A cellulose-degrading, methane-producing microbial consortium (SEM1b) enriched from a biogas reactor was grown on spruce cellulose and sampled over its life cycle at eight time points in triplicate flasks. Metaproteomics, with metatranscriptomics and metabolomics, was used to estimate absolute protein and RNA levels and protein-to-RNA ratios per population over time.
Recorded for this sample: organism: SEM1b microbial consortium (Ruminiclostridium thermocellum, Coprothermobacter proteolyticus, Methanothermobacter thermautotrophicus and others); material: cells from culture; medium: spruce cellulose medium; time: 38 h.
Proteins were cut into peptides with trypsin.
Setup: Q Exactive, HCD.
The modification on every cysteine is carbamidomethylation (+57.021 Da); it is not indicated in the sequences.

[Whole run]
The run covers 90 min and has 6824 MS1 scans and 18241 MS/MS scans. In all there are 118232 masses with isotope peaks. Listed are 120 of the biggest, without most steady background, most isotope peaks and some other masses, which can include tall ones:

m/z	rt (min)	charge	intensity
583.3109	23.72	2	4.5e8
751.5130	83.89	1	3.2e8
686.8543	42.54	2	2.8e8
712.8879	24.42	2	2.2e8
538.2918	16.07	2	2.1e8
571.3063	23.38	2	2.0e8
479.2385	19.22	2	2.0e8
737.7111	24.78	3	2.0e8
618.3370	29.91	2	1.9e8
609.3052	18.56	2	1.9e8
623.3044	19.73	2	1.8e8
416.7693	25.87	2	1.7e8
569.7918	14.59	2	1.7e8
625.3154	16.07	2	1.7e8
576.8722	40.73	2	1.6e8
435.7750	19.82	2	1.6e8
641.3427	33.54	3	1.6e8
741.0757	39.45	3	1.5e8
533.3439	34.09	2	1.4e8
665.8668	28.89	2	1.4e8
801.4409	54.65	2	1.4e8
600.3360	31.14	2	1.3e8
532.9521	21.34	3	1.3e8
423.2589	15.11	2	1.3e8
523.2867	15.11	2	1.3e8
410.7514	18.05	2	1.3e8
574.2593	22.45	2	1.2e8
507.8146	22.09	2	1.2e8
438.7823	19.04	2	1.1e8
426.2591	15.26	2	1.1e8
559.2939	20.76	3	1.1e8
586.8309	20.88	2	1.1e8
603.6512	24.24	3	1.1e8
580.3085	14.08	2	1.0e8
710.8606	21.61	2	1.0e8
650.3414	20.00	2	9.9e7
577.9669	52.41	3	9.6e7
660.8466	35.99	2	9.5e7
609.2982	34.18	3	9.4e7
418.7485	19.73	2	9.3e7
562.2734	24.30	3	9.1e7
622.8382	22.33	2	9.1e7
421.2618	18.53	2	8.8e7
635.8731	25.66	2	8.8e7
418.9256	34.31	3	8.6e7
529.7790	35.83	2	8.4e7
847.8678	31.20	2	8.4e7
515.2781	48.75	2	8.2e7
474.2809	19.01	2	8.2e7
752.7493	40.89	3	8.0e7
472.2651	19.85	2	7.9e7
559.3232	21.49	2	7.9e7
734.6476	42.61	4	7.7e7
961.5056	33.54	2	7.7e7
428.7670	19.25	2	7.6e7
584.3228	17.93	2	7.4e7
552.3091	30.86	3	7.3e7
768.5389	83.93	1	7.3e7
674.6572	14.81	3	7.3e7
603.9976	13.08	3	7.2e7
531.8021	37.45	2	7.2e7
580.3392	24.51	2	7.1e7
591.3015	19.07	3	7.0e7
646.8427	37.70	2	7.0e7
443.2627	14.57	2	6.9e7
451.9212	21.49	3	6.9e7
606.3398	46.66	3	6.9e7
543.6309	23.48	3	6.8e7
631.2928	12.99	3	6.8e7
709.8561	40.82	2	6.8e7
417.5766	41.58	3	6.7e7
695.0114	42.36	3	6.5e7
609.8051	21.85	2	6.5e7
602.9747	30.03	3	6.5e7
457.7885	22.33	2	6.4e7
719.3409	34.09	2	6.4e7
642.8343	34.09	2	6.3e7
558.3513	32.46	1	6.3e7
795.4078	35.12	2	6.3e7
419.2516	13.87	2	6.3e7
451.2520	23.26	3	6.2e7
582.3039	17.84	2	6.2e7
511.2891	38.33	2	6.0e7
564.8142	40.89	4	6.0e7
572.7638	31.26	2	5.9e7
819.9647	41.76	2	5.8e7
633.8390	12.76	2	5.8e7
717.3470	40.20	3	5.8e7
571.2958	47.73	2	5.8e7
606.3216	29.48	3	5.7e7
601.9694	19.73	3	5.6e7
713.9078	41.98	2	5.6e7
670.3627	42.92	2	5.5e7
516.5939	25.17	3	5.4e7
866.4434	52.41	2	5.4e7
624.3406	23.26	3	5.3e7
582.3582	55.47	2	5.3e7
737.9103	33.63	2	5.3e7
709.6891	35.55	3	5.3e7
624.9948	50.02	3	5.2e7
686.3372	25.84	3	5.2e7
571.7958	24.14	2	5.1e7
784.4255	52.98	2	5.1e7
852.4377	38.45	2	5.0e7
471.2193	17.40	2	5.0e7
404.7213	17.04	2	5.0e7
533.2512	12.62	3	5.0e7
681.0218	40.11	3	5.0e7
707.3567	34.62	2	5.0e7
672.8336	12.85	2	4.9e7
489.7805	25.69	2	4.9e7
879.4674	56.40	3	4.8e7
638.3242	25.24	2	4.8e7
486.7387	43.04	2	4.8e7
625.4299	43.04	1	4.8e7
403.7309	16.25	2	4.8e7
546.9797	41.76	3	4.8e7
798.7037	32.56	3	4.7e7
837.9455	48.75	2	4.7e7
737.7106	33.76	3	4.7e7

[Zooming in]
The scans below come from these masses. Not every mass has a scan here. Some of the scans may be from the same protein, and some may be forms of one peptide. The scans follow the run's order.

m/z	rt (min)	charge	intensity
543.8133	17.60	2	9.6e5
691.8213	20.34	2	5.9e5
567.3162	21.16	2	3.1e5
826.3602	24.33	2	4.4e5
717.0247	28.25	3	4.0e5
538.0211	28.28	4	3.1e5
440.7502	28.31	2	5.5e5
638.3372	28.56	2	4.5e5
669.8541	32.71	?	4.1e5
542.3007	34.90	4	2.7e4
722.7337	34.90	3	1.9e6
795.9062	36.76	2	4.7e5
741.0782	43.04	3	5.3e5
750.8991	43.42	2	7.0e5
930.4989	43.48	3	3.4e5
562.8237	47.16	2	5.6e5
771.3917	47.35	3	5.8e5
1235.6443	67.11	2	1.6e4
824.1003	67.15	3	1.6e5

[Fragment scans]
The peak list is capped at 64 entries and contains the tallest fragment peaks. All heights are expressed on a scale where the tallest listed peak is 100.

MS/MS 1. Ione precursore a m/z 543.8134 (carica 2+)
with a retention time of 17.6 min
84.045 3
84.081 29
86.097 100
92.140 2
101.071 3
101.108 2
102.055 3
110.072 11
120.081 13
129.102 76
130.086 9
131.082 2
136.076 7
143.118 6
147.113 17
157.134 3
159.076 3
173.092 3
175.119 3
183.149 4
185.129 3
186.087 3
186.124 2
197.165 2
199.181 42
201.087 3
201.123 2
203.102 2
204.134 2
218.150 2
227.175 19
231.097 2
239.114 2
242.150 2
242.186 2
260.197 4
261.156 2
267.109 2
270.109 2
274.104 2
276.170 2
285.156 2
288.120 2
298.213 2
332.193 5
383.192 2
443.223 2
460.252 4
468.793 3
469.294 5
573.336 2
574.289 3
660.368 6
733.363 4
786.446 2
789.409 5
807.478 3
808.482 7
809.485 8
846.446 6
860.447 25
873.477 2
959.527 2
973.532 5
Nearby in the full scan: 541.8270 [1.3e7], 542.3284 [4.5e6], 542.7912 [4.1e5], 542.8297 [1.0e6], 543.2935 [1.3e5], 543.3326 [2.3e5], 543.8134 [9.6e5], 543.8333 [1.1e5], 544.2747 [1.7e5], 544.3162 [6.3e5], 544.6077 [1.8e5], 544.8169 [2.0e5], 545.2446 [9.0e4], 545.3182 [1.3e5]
Assigned peaks: 147.113 y1; 261.156 y2; 332.193 y3; 460.252 y4; 573.336 y5; 660.368 y6; 789.409 y7; 860.447 y8; 973.532 y9; 227.175 b2; 298.213 b3; 129.102 y1-H2O; 130.086 y1-NH3; 443.223 y4-NH3; 199.181 a2; 157.134 int. LA-CO; 173.092 int. AE-CO; 185.129 int. LA; 186.087 int. AN; 201.087 int. AE; 201.123 int. SL; 242.150 int. LQ; 270.109 int. AES-H2O; 288.120 int. AES; 84.045 imm(E-H2O); 84.081 imm(K-NH3); 86.097 imm(L/I); 101.071 imm(Q); 101.108 imm(K); 102.055 imm(E)
What it could be:
1) ILAESLQANK: very strong, 99%
Protein: Homoserine dehydrogenase (Cthe_0290, A3DC50, Acetivibrio thermocellus)

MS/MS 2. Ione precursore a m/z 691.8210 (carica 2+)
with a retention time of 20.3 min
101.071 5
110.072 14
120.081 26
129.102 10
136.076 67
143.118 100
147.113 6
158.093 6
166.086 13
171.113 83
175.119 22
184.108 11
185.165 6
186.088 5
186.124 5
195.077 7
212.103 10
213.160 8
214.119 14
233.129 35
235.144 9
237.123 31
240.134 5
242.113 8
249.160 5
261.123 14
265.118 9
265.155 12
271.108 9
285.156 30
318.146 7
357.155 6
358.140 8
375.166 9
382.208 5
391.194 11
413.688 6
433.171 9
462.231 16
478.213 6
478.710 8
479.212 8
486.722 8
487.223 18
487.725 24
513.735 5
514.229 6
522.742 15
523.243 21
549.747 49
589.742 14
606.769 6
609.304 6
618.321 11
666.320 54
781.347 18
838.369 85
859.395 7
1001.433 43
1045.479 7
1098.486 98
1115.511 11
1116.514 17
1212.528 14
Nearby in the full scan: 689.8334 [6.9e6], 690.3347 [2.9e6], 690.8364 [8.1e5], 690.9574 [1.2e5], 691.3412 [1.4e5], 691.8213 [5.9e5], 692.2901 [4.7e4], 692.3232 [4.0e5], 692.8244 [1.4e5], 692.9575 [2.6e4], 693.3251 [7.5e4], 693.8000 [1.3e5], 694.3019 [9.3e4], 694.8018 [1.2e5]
Assigned peaks: 175.119 y1; 391.194 y3; 462.231 y4; 609.304 y5; 666.320 y6; 781.347 y7; 838.369 y8; 1001.433 y9; 1098.486 y10; 549.747 y10++; 1212.528 y11; 606.769 y11++; 171.113 b2; 285.156 b3; 382.208 b4; 158.093 y1-NH3; 143.118 a2; 184.108 int. NP-CO; 186.124 int. VN-CO; 212.103 int. NP; 214.119 int. VN; 233.129 int. PY-CO; 261.123 int. PY; 318.146 int. PYG; 375.166 int. NPY; 433.171 int. PYGD; 120.081 imm(F); 136.076 imm(Y)
What it could be:
1) AVNPYGDGFASER: very strong, 99%
Protein: UDP-N-acetylglucosamine 2-epimerase (non-hydrolyzing) (Cthe_2601, A3DIM2, Acetivibrio thermocellus)

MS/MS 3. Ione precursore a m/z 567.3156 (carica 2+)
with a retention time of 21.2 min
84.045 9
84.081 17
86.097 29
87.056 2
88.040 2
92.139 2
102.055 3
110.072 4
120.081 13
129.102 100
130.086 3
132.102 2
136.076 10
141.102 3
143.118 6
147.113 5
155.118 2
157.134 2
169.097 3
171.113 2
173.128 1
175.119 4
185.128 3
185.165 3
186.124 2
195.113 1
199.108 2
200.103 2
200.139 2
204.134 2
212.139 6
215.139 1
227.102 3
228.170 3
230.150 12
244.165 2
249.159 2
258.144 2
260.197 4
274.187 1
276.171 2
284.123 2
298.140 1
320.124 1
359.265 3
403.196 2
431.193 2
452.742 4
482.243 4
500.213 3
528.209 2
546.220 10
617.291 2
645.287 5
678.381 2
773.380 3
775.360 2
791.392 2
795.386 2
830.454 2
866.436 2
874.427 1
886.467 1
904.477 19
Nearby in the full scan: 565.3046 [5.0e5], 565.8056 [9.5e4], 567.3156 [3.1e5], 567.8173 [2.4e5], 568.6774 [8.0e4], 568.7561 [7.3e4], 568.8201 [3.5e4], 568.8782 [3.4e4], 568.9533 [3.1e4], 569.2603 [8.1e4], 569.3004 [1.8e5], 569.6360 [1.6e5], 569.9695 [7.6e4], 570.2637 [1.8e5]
Assigned peaks: 132.102 y1; 260.197 y2; 359.265 y3; 678.381 y6; 904.477 y8; 452.742 y8++; 230.150 b2; 775.360 b7; 874.427 b8; 886.467 y8-H2O; 212.139 b2-H2O; 284.123 int. PEG; 320.124 int. GFD; 431.193 int. PEGF; 546.220 int. PEGFD; 645.287 int. PEGFDV; 84.045 imm(E-H2O); 84.081 imm(K-NH3); 86.097 imm(L/I); 88.040 imm(D); 102.055 imm(E); 120.081 imm(F)
What it could be:
1) TKPEGFDVKI: very strong, 98%
Protein: UDP-N-acetylglucosamine 2-epimerase (non-hydrolyzing) (Cthe_2601, A3DIM2, Acetivibrio thermocellus)

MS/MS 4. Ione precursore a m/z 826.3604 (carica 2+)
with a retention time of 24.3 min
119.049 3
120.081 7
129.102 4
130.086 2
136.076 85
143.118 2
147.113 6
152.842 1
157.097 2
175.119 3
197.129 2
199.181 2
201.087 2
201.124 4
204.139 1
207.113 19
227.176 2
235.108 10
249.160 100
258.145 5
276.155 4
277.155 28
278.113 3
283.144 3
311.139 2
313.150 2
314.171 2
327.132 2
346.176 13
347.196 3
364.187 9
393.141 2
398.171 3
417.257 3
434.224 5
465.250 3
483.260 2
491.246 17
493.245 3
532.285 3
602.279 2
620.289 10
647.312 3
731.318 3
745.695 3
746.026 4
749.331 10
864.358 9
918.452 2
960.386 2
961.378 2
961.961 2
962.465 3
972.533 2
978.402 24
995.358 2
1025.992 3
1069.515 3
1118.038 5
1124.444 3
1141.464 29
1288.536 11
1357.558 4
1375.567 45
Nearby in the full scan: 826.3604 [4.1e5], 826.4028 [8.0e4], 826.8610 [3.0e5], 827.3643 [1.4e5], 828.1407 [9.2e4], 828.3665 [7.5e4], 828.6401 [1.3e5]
Assigned peaks: 147.113 y1; 276.155 y2; 347.196 y3; 434.224 y4; 491.246 y5; 620.289 y6; 749.331 y7; 864.358 y8; 978.402 y9; 1141.464 y10; 1288.536 y11; 1375.567 y12; 277.155 b2; 364.187 b3; 129.102 y1-H2O; 130.086 y1-NH3; 258.145 y2-H2O; 602.279 y6-H2O; 731.318 y7-H2O; 960.386 y9-H2O; 961.378 y9-NH3; 1124.444 y10-NH3; 1357.558 y12-H2O; 346.176 b3-H2O; 493.245 b4-H2O; 249.160 a2; 201.087 int. AE; 201.124 int. IS; 207.113 int. SF-CO; 235.108 int. SF; 278.113 int. YN; 283.144 int. FY-CO; 311.139 int. FY; 393.141 int. YND; 398.171 int. SFY; 120.081 imm(F); 136.076 imm(Y)
What it could be:
1) YISFYNDEEGSAEK: very strong, 99%
Protein: Homoserine dehydrogenase (Cthe_0290, A3DC50, Acetivibrio thermocellus)

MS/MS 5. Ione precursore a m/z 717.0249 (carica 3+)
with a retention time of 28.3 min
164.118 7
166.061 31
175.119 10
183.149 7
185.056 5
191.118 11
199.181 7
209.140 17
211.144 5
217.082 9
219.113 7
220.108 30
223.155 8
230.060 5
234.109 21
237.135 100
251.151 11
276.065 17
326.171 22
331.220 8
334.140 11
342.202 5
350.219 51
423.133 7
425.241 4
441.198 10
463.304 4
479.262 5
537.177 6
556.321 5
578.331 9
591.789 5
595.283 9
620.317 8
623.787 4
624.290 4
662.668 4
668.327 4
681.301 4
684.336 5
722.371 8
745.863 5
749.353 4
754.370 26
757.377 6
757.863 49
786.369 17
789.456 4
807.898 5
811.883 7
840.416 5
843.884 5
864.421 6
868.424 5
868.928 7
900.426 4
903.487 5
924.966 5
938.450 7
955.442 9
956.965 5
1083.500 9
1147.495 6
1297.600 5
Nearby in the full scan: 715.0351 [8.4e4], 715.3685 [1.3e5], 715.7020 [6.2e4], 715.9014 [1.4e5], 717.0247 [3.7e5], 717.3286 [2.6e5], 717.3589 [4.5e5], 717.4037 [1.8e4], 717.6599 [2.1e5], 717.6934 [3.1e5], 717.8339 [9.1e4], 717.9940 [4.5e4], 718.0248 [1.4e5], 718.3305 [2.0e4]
Assigned peaks: 175.119 y1; 620.317 y5; 757.377 y6; 1147.495 y9; 623.787 y10++; 681.301 y11++; 786.369 y13++; 843.884 y14++; 900.426 y15++; 956.965 y16++; 237.135 b2; 350.219 b3; 463.304 b4; 578.331 b5; 903.487 b8; 556.321 y5-CH4SO; 840.416 y7-CH4SO; 955.442 y8-CH4SO; 1083.500 y9-CH4SO; 591.789 y10-CH4SO++; 1297.600 y11-CH4SO; 754.370 y13-CH4SO++; 811.883 y14-CH4SO++; 868.424 y15-CH4SO++; 924.966 y16-CH4SO++; 209.140 a2; 326.171 int. IDP; 342.202 int. LID; 425.241 int. PLDV; 441.198 int. DPLD; 479.262 int. HLID; 668.327 int. PLDVQD; 624.290 y10++ 13C; 868.928 y15-CH4SO++ 13C
What it could be:
1) VHLIDPLDVQDM(ox)HNLM(ox)AR: very strong, 99%
Protein: UDP-N-acetylglucosamine 2-epimerase (non-hydrolyzing) (Cthe_2601, A3DIM2, Acetivibrio thermocellus)

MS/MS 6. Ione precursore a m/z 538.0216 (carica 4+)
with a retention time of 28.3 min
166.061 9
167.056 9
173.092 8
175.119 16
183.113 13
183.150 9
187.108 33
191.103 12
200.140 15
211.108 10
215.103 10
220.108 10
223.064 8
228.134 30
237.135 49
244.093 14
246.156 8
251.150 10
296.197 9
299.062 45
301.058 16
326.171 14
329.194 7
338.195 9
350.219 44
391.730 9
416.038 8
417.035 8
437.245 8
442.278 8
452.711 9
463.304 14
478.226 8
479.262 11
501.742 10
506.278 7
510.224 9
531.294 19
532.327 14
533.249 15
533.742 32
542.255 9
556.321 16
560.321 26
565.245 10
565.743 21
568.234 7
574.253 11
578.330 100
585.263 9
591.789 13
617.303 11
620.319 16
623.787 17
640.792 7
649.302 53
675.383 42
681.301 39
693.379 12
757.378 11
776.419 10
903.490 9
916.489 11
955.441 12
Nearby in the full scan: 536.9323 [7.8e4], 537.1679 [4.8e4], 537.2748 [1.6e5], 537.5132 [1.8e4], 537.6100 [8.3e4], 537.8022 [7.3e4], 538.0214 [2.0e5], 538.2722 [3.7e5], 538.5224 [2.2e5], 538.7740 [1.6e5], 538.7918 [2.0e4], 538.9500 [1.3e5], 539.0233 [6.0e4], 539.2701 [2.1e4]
The same neutral mass as scan 5, in a different charge state and at about the same time. Recurring here: that scan's b4, b5, b8, y1, y5, y6, y10++ and y11++.
Assigned peaks: 175.119 y1; 246.156 y2; 506.278 y4; 620.319 y5; 757.378 y6; 452.711 y7++; 510.224 y8++; 574.253 y9++; 623.787 y10++; 681.301 y11++; 237.135 b2; 350.219 b3; 463.304 b4; 578.330 b5; 675.383 b6; 338.195 b6++; 903.490 b8; 329.194 y3-CH4SO; 442.278 y4-CH4SO; 556.321 y5-CH4SO; 693.379 y6-CH4SO; 955.441 y8-CH4SO; 478.226 y8-CH4SO++; 542.255 y9-CH4SO++; 565.245 y9-H2O++; 565.743 y9-NH3++; 591.789 y10-CH4SO++; 649.302 y11-CH4SO++; 560.321 b5-H2O; 187.108 int. DV-CO; 200.140 int. VQ-CO; 215.103 int. DV; 228.134 int. VQ; 244.093 int. QD; 251.150 int. HL; 326.171 int. IDP; 479.262 int. HLID
What it could be:
1) VHLIDPLDVQDM(ox)HNLM(ox)AR: very strong, 99%
Protein: UDP-N-acetylglucosamine 2-epimerase (non-hydrolyzing) (Cthe_2601, A3DIM2, Acetivibrio thermocellus)

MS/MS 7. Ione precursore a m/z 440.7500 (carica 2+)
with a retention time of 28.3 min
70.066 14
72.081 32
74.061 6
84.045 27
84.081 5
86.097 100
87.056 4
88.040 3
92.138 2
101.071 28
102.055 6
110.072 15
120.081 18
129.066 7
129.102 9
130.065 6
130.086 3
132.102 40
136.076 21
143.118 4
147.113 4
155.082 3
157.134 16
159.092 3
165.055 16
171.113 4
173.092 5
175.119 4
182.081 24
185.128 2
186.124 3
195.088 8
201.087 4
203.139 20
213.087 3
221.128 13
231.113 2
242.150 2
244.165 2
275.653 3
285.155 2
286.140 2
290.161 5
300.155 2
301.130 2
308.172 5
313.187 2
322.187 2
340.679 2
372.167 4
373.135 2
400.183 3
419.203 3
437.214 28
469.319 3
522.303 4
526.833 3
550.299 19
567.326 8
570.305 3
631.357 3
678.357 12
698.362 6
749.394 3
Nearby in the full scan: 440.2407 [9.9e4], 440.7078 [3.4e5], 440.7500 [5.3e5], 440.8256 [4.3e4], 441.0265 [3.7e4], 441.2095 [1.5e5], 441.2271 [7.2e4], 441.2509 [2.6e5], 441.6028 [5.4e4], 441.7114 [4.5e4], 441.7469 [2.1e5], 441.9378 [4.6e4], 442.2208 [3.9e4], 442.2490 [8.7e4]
Assigned peaks: 132.102 y1; 203.139 y2; 195.088 b2; 308.172 b3; 437.214 b4; 550.299 b5; 275.653 b5++; 678.357 b6; 749.394 b7; 185.128 y2-H2O; 313.187 y3-H2O; 290.161 b3-H2O; 419.203 b4-H2O; 522.303 a5; 143.118 int. GL-CO; 171.113 int. GL; 242.150 int. LQ; 300.155 int. GLE; 84.045 imm(E-H2O); 86.097 imm(L/I); 101.071 imm(Q); 102.055 imm(E); 110.072 imm(H)
What it could be:
1) HGLELQAL: very strong, 99%
Protein: Homoserine dehydrogenase (Cthe_0290, A3DC50, Acetivibrio thermocellus)

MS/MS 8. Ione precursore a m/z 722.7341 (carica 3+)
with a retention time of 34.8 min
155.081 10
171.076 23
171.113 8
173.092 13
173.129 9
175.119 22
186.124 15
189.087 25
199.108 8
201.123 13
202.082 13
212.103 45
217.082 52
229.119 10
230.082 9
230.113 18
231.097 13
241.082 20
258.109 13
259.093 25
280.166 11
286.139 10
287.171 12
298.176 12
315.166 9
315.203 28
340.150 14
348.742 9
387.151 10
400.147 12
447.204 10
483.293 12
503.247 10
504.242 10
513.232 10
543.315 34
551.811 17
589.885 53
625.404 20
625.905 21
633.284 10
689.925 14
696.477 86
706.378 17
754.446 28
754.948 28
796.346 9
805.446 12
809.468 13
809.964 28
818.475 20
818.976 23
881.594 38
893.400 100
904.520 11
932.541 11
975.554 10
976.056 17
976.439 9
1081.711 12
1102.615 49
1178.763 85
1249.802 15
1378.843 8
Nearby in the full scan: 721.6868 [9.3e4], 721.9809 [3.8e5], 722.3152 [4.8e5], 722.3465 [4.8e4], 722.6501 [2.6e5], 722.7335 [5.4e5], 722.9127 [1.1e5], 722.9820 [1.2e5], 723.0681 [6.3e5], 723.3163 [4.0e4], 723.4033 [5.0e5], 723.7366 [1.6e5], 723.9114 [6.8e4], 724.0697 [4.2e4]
Assigned peaks: 175.119 y1; 696.477 y6; 348.742 y6++; 881.594 y8; 1081.711 y10; 1178.763 y11; 589.885 y11++; 1249.802 y12; 625.404 y12++; 1378.843 y13; 689.925 y13++; 754.446 y14++; 818.475 y15++; 975.554 y19++; 217.082 b2; 809.468 y15-H2O++; 809.964 y15-NH3++; 400.147 b5-H2O; 513.232 b6-H2O; 189.087 a2; 171.113 int. GL; 173.129 int. SL-CO; 186.124 int. GK; 201.123 int. SL; 202.082 int. SGG; 230.113 int. QE-CO; 231.097 int. EE-CO; 241.082 int. EE-H2O; 258.109 int. QE; 259.093 int. EE; 280.166 int. PSL-H2O; 298.176 int. PSL; 315.166 int. SGGL; 387.151 int. QEE; 483.293 int. PSLGK; 625.905 y12++ 13C; 754.948 y14++ 13C; 818.976 y15++ 13C; 976.056 y19++ 13C
What it could be:
1) TDSGGLQEEAPSLGKPVLVLR: very strong, 99%
Protein: UDP-N-acetylglucosamine 2-epimerase (non-hydrolyzing) (Cthe_2601, A3DIM2, Acetivibrio thermocellus)

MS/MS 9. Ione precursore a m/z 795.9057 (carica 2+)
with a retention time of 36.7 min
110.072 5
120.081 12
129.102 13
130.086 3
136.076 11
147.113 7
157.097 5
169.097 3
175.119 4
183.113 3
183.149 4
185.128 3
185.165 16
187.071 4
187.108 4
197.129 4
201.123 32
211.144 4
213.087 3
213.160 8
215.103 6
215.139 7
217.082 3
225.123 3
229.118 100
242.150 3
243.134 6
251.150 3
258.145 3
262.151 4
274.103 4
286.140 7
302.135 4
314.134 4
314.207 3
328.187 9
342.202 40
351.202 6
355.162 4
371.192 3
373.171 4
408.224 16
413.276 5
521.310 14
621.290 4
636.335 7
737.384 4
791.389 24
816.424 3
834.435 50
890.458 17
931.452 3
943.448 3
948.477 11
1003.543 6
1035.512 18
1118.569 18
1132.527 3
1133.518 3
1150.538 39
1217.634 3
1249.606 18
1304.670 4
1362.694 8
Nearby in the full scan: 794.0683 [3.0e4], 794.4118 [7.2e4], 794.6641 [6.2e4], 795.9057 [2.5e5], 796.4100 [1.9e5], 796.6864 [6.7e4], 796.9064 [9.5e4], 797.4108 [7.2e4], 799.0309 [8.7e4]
Assigned peaks: 147.113 y1; 351.202 y3; 408.224 y4; 521.310 y5; 636.335 y6; 737.384 y7; 834.435 y8; 948.477 y9; 1035.512 y10; 1150.538 y11; 1249.606 y12; 1362.694 y13; 229.118 b2; 342.202 b3; 129.102 y1-H2O; 130.086 y1-NH3; 816.424 y8-H2O; 931.452 y9-NH3; 1132.527 y11-H2O; 1133.518 y11-NH3; 201.123 a2; 314.207 a3; 185.165 int. LV-CO; 187.108 int. VD-CO; 213.160 int. LV; 215.103 int. VD; 215.139 int. EL-CO; 217.082 int. TD; 225.123 int. EL-H2O; 243.134 int. EL; 286.140 int. DLG; 302.135 int. VDS; 314.134 int. PTD; 328.187 int. LVD; 120.081 imm(F)
What it could be:
1) VELVDSNPTDLGGFK: very strong, 99%
Protein: Peptide chain release factor 1 (prfA, B5Y8S6, Coprothermobacter proteolyticus)

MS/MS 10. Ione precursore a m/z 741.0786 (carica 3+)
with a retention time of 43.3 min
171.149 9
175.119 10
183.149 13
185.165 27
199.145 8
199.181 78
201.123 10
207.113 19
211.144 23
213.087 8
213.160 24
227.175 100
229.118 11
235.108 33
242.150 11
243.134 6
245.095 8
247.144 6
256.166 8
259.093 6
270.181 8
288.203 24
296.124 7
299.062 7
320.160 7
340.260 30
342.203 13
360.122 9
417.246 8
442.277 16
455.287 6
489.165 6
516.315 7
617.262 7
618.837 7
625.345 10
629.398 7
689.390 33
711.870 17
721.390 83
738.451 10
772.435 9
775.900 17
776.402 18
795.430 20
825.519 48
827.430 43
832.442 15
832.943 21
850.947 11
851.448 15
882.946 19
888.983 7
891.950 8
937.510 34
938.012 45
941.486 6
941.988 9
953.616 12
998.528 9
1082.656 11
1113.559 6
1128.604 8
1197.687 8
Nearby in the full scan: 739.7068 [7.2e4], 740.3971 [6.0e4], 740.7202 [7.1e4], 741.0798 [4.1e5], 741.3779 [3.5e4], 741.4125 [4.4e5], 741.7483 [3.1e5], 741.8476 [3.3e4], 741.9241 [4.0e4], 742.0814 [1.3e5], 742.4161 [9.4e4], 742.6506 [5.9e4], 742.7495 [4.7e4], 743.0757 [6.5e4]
Assigned peaks: 175.119 y1; 288.203 y2; 417.246 y3; 516.315 y4; 629.398 y5; 825.519 y7; 953.616 y8; 1082.656 y9; 1197.687 y10; 721.390 y12++; 827.430 y14++; 891.950 y15++; 941.486 y16++; 227.175 b2; 340.260 b3; 689.390 y12-CH4SO++; 795.430 y14-CH4SO++; 882.946 y15-H2O++; 199.181 a2; 185.165 int. LV-CO; 201.123 int. VE-CO; 213.087 int. PD; 213.160 int. LV; 229.118 int. VE; 243.134 int. EI; 245.095 int. PM(ox); 342.203 int. LVE; 360.122 int. DPM(ox); 455.287 int. LLVE; 489.165 int. PM(ox)DE; 617.262 int. PM(ox)DEK; 941.988 y16++ 13C
What it could be:
1) LLLVEPDPM(ox)DEKPVIVEIR: very strong, 99%
Protein: Peptide chain release factor 1 (prfA, B5Y8S6, Coprothermobacter proteolyticus)

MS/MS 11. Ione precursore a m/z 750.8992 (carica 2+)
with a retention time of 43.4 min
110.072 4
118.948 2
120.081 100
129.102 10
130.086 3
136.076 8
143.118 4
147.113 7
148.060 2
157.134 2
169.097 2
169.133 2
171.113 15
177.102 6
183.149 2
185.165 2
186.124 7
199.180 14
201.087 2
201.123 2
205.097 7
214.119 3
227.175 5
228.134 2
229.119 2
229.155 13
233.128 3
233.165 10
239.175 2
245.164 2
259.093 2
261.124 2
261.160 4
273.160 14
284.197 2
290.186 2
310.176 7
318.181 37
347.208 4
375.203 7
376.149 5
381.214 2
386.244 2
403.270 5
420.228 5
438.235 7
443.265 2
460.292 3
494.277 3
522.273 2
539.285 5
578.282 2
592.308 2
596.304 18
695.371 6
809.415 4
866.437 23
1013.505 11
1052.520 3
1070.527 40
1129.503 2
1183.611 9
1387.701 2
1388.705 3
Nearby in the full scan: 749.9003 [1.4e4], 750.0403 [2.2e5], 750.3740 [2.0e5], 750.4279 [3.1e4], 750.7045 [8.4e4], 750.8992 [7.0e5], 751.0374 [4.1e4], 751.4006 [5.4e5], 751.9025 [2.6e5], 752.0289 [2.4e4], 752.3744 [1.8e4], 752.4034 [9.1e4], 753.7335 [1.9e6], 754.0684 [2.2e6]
Assigned peaks: 147.113 y1; 310.176 y2; 381.214 y3; 438.235 y4; 539.285 y5; 596.304 y6; 695.371 y7; 809.415 y8; 866.437 y9; 1013.505 y10; 1070.527 y11; 1183.611 y12; 592.308 y12++; 1387.701 y14; 171.113 b2; 318.181 b3; 129.102 y1-H2O; 130.086 y1-NH3; 1052.520 y11-H2O; 143.118 a2; 290.186 a3; 177.102 int. GF-CO; 186.124 int. NV-CO; 205.097 int. GF; 214.119 int. NV; 233.165 int. FL-CO; 261.160 int. FL; 375.203 int. GFLG; 120.081 imm(F); 136.076 imm(Y); 1388.705 y14 13C
What it could be:
1) IGFLGFGNVGTGAYK: very strong, 99%
Protein: Homoserine dehydrogenase (Cthe_0290, A3DC50, Acetivibrio thermocellus)

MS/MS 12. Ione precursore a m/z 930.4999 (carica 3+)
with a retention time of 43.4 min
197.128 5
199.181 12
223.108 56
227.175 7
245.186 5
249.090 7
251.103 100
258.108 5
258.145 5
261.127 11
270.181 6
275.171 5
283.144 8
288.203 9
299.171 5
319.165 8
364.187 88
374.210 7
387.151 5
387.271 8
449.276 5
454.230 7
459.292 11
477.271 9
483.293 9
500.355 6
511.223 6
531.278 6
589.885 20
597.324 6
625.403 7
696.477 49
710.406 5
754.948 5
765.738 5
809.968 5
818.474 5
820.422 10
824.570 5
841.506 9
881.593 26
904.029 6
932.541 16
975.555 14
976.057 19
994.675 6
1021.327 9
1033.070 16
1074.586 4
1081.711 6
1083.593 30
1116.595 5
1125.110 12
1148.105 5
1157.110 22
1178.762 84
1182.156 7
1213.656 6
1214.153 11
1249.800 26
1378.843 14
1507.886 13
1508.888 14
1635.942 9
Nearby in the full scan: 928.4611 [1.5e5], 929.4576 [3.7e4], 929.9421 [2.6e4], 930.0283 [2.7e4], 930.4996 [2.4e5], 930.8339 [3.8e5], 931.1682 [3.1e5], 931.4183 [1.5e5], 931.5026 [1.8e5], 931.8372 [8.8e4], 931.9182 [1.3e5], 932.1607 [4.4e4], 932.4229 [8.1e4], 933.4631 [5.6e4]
Against scan 8, the neutral mass is about 623.30 Da heavier. The peaks in common include scan 8's y10, y11, y11++, y12, y12++, y13, y15++ and y19++.
Assigned peaks: 288.203 y2; 387.271 y3; 500.355 y4; 696.477 y6; 824.570 y7; 881.593 y8; 994.675 y9; 1081.711 y10; 1178.762 y11; 589.885 y11++; 1249.800 y12; 625.403 y12++; 1378.843 y13; 1507.886 y14; 1635.942 y15; 818.474 y15++; 975.555 y19++; 1033.070 y20++; 1083.593 y21++; 1157.110 y22++; 1213.656 y23++; 251.103 b2; 364.187 b3; 477.271 b4; 809.968 y15-NH3++; 1074.586 y21-H2O++; 1125.110 y22-CH4SO++; 1148.105 y22-H2O++; 223.108 a2; 449.276 a4; 197.128 int. PV; 199.181 int. LI-CO; 227.175 int. LI; 249.090 int. M(ox)T; 258.108 int. QE; 258.145 int. SLG; 261.127 int. IM(ox); 299.171 int. GLQ; 374.210 int. LIM(ox); 387.151 int. QEE; 483.293 int. PSLGK; 976.057 y19++ 13C; 1214.153 y23++ 13C; 1508.888 y14 13C
What it could be:
1) SYLIM(ox)TDSGGLQEEAPSLGKPVLVLR: very strong, 99%
Protein: UDP-N-acetylglucosamine 2-epimerase (non-hydrolyzing) (Cthe_2601, A3DIM2, Acetivibrio thermocellus)

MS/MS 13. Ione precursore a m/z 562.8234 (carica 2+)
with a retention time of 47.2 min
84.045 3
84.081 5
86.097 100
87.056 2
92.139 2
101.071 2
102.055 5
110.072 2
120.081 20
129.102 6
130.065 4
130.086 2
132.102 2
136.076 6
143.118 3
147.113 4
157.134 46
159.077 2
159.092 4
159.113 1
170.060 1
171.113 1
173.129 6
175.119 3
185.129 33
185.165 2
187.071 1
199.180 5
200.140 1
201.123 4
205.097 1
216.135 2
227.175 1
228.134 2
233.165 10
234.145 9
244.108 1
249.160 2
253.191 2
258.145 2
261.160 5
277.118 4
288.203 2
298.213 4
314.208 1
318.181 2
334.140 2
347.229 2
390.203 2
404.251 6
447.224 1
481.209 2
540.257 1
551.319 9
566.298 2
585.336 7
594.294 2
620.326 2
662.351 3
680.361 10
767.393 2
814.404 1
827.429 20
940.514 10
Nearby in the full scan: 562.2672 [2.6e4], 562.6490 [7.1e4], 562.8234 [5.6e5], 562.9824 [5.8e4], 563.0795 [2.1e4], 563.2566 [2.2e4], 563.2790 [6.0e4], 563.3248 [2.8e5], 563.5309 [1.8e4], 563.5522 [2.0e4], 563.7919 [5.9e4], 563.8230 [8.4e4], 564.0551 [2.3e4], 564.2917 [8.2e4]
Assigned peaks: 147.113 y1; 234.145 y2; 347.229 y3; 404.251 y4; 551.319 y5; 680.361 y6; 827.429 y7; 940.514 y8; 185.129 b2; 298.213 b3; 129.102 y1-H2O; 130.086 y1-NH3; 216.135 y2-H2O; 662.351 y6-H2O; 157.134 a2; 143.118 int. GL-CO; 171.113 int. GL; 173.129 int. LS-CO; 199.180 int. LL-CO; 201.123 int. LS; 205.097 int. FG; 227.175 int. LL; 233.165 int. LF-CO; 258.145 int. GLS; 261.160 int. LF; 277.118 int. FE; 318.181 int. FGL; 334.140 int. EFG; 390.203 int. LFE; 447.224 int. EFGL; 481.209 int. FEFG; 84.045 imm(E-H2O); 84.081 imm(K-NH3); 86.097 imm(L/I); 102.055 imm(E); 120.081 imm(F)
What it could be:
1) ALLFEFGLSK: very strong, 99%
Protein: UDP-N-acetylglucosamine 2-epimerase (non-hydrolyzing) (Cthe_2601, A3DIM2, Acetivibrio thermocellus)

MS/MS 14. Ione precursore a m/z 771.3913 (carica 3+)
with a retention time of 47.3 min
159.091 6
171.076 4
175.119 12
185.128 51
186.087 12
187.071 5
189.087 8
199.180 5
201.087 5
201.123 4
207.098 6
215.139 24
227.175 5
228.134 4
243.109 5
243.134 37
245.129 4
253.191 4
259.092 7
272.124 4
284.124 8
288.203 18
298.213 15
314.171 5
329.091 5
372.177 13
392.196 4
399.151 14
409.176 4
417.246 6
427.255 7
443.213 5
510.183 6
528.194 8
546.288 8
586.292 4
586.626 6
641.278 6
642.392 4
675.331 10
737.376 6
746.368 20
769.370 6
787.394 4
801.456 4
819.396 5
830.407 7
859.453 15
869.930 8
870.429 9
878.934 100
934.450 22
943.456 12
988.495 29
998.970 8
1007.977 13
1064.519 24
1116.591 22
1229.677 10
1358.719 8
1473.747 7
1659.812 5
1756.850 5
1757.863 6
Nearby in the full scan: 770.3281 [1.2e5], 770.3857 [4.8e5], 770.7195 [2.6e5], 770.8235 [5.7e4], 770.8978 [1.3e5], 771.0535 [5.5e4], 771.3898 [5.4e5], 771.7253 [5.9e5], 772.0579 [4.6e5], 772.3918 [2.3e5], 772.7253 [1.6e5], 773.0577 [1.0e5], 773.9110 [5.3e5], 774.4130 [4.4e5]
Assigned peaks: 175.119 y1; 288.203 y2; 417.246 y3; 546.288 y4; 675.331 y5; 746.368 y6; 859.453 y7; 988.495 y8; 1116.591 y9; 1229.677 y10; 1358.719 y11; 1473.747 y12; 737.376 y12++; 1659.812 y14; 830.407 y14++; 1756.850 y15; 878.934 y15++; 943.456 y16++; 1007.977 y17++; 1064.519 y18++; 185.128 b2; 298.213 b3; 427.255 b4; 869.930 y15-H2O++; 934.450 y16-H2O++; 998.970 y17-H2O++; 187.071 int. GE; 199.180 int. IL-CO; 201.087 int. AE; 215.139 int. LE-CO; 227.175 int. IL; 243.134 int. LE; 259.092 int. EE; 284.124 int. EPG; 314.171 int. ELA; 372.177 int. LEE; 399.151 int. PGED; 443.213 int. ELAE; 528.194 int. PGEDE; 641.278 int. PGEDEL; 870.429 y15-H2O++ 13C; 1757.863 y15 13C
What it could be:
1) AILEEPGEDELKELAEEELR: very strong, 99%
Protein: Peptide chain release factor 1 (prfA, B5Y8S6, Coprothermobacter proteolyticus)

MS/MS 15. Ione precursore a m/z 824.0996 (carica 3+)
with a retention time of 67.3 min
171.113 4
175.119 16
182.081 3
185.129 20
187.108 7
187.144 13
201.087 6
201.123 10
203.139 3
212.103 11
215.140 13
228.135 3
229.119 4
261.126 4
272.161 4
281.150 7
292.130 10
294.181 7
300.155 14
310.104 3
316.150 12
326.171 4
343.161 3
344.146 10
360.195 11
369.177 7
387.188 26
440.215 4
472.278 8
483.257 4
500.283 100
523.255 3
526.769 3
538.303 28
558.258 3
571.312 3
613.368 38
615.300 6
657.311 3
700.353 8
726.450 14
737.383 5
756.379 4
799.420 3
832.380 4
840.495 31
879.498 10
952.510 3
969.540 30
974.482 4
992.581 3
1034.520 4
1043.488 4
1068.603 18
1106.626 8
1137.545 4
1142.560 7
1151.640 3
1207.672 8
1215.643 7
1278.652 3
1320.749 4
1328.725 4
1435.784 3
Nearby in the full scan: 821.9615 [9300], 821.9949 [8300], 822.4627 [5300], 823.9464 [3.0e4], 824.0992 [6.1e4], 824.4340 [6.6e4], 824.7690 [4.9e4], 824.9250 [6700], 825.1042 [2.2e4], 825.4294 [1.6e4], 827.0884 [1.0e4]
Assigned peaks: 175.119 y1; 500.283 y4; 613.368 y5; 726.450 y6; 840.495 y7; 969.540 y8; 1068.603 y9; 1215.643 y10; 1328.725 y11; 185.129 b2; 272.161 b3; 387.188 b4; 571.312 b6; 700.353 b7; 799.420 b8; 1043.488 b10; 1142.560 b11; 483.257 y4-NH3; 952.510 y8-NH3; 1151.640 y10-CH4SO; 369.177 b4-H2O; 201.087 int. AE; 201.123 int. IS; 228.135 int. NI; 229.119 int. DI; 261.126 int. LM(ox); 300.155 int. DIA; 316.150 int. ISD; 326.171 int. PVE; 343.161 int. VEN; 344.146 int. VED; 360.195 int. VLM(ox)
What it could be:
1) AISDIAEVEDVLM(ox)VENIIPVER: very strong, 99%
Protein: Homoserine dehydrogenase (Cthe_0290, A3DC50, Acetivibrio thermocellus)

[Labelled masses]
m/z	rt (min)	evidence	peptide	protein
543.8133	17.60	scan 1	ILAESLQANK	Homoserine dehydrogenase (A3DC50)
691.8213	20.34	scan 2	AVNPYGDGFASER	UDP-N-acetylglucosamine 2-epimerase (non-hydrolyzing) (A3DIM2)
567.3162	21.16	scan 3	TKPEGFDVKI	UDP-N-acetylglucosamine 2-epimerase (non-hydrolyzing) (A3DIM2)
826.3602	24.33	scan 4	YISFYNDEEGSAEK	Homoserine dehydrogenase (A3DC50)
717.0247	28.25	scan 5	VHLIDPLDVQDM(ox)HNLM(ox)AR	UDP-N-acetylglucosamine 2-epimerase (non-hydrolyzing) (A3DIM2)
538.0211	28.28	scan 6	VHLIDPLDVQDM(ox)HNLM(ox)AR	UDP-N-acetylglucosamine 2-epimerase (non-hydrolyzing) (A3DIM2)
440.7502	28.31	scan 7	HGLELQAL	Homoserine dehydrogenase (A3DC50)
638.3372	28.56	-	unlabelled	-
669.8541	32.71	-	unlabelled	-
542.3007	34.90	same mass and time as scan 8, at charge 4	TDSGGLQEEAPSLGKPVLVLR	UDP-N-acetylglucosamine 2-epimerase (non-hydrolyzing) (A3DIM2)
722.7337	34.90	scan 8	TDSGGLQEEAPSLGKPVLVLR	UDP-N-acetylglucosamine 2-epimerase (non-hydrolyzing) (A3DIM2)
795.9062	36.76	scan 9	VELVDSNPTDLGGFK	prfA
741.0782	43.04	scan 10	LLLVEPDPM(ox)DEKPVIVEIR	prfA
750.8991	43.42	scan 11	IGFLGFGNVGTGAYK	Homoserine dehydrogenase (A3DC50)
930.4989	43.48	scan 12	SYLIM(ox)TDSGGLQEEAPSLGKPVLVLR	UDP-N-acetylglucosamine 2-epimerase (non-hydrolyzing) (A3DIM2)
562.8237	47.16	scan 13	ALLFEFGLSK	UDP-N-acetylglucosamine 2-epimerase (non-hydrolyzing) (A3DIM2)
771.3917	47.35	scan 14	AILEEPGEDELKELAEEELR	prfA
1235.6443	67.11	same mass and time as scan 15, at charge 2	AISDIAEVEDVLM(ox)VENIIPVER	Homoserine dehydrogenase (A3DC50)
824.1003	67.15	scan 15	AISDIAEVEDVLM(ox)VENIIPVER	Homoserine dehydrogenase (A3DC50)

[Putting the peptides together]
- Scans 1, 4, 7, 11 and 15: 5 peptides of Homoserine dehydrogenase (Cthe_0290, A3DC50, Acetivibrio thermocellus). These scans cover residues 6-20, 111-118, 141-150, 326-339 and 407-428 of its 428 residues.
- Scans 2, 3, 5, 6, 8, 12 and 13: 6 peptides of UDP-N-acetylglucosamine 2-epimerase (non-hydrolyzing) (Cthe_2601, A3DIM2, Acetivibrio thermocellus). These scans cover residues 262-305, 349-361 and 365-384 of its 384 residues.
- Scans 9, 10 and 14: 3 peptides of Peptide chain release factor 1 (prfA, B5Y8S6, Coprothermobacter proteolyticus). These scans cover residues 65-84, 99-117 and 147-161 of its 360 residues.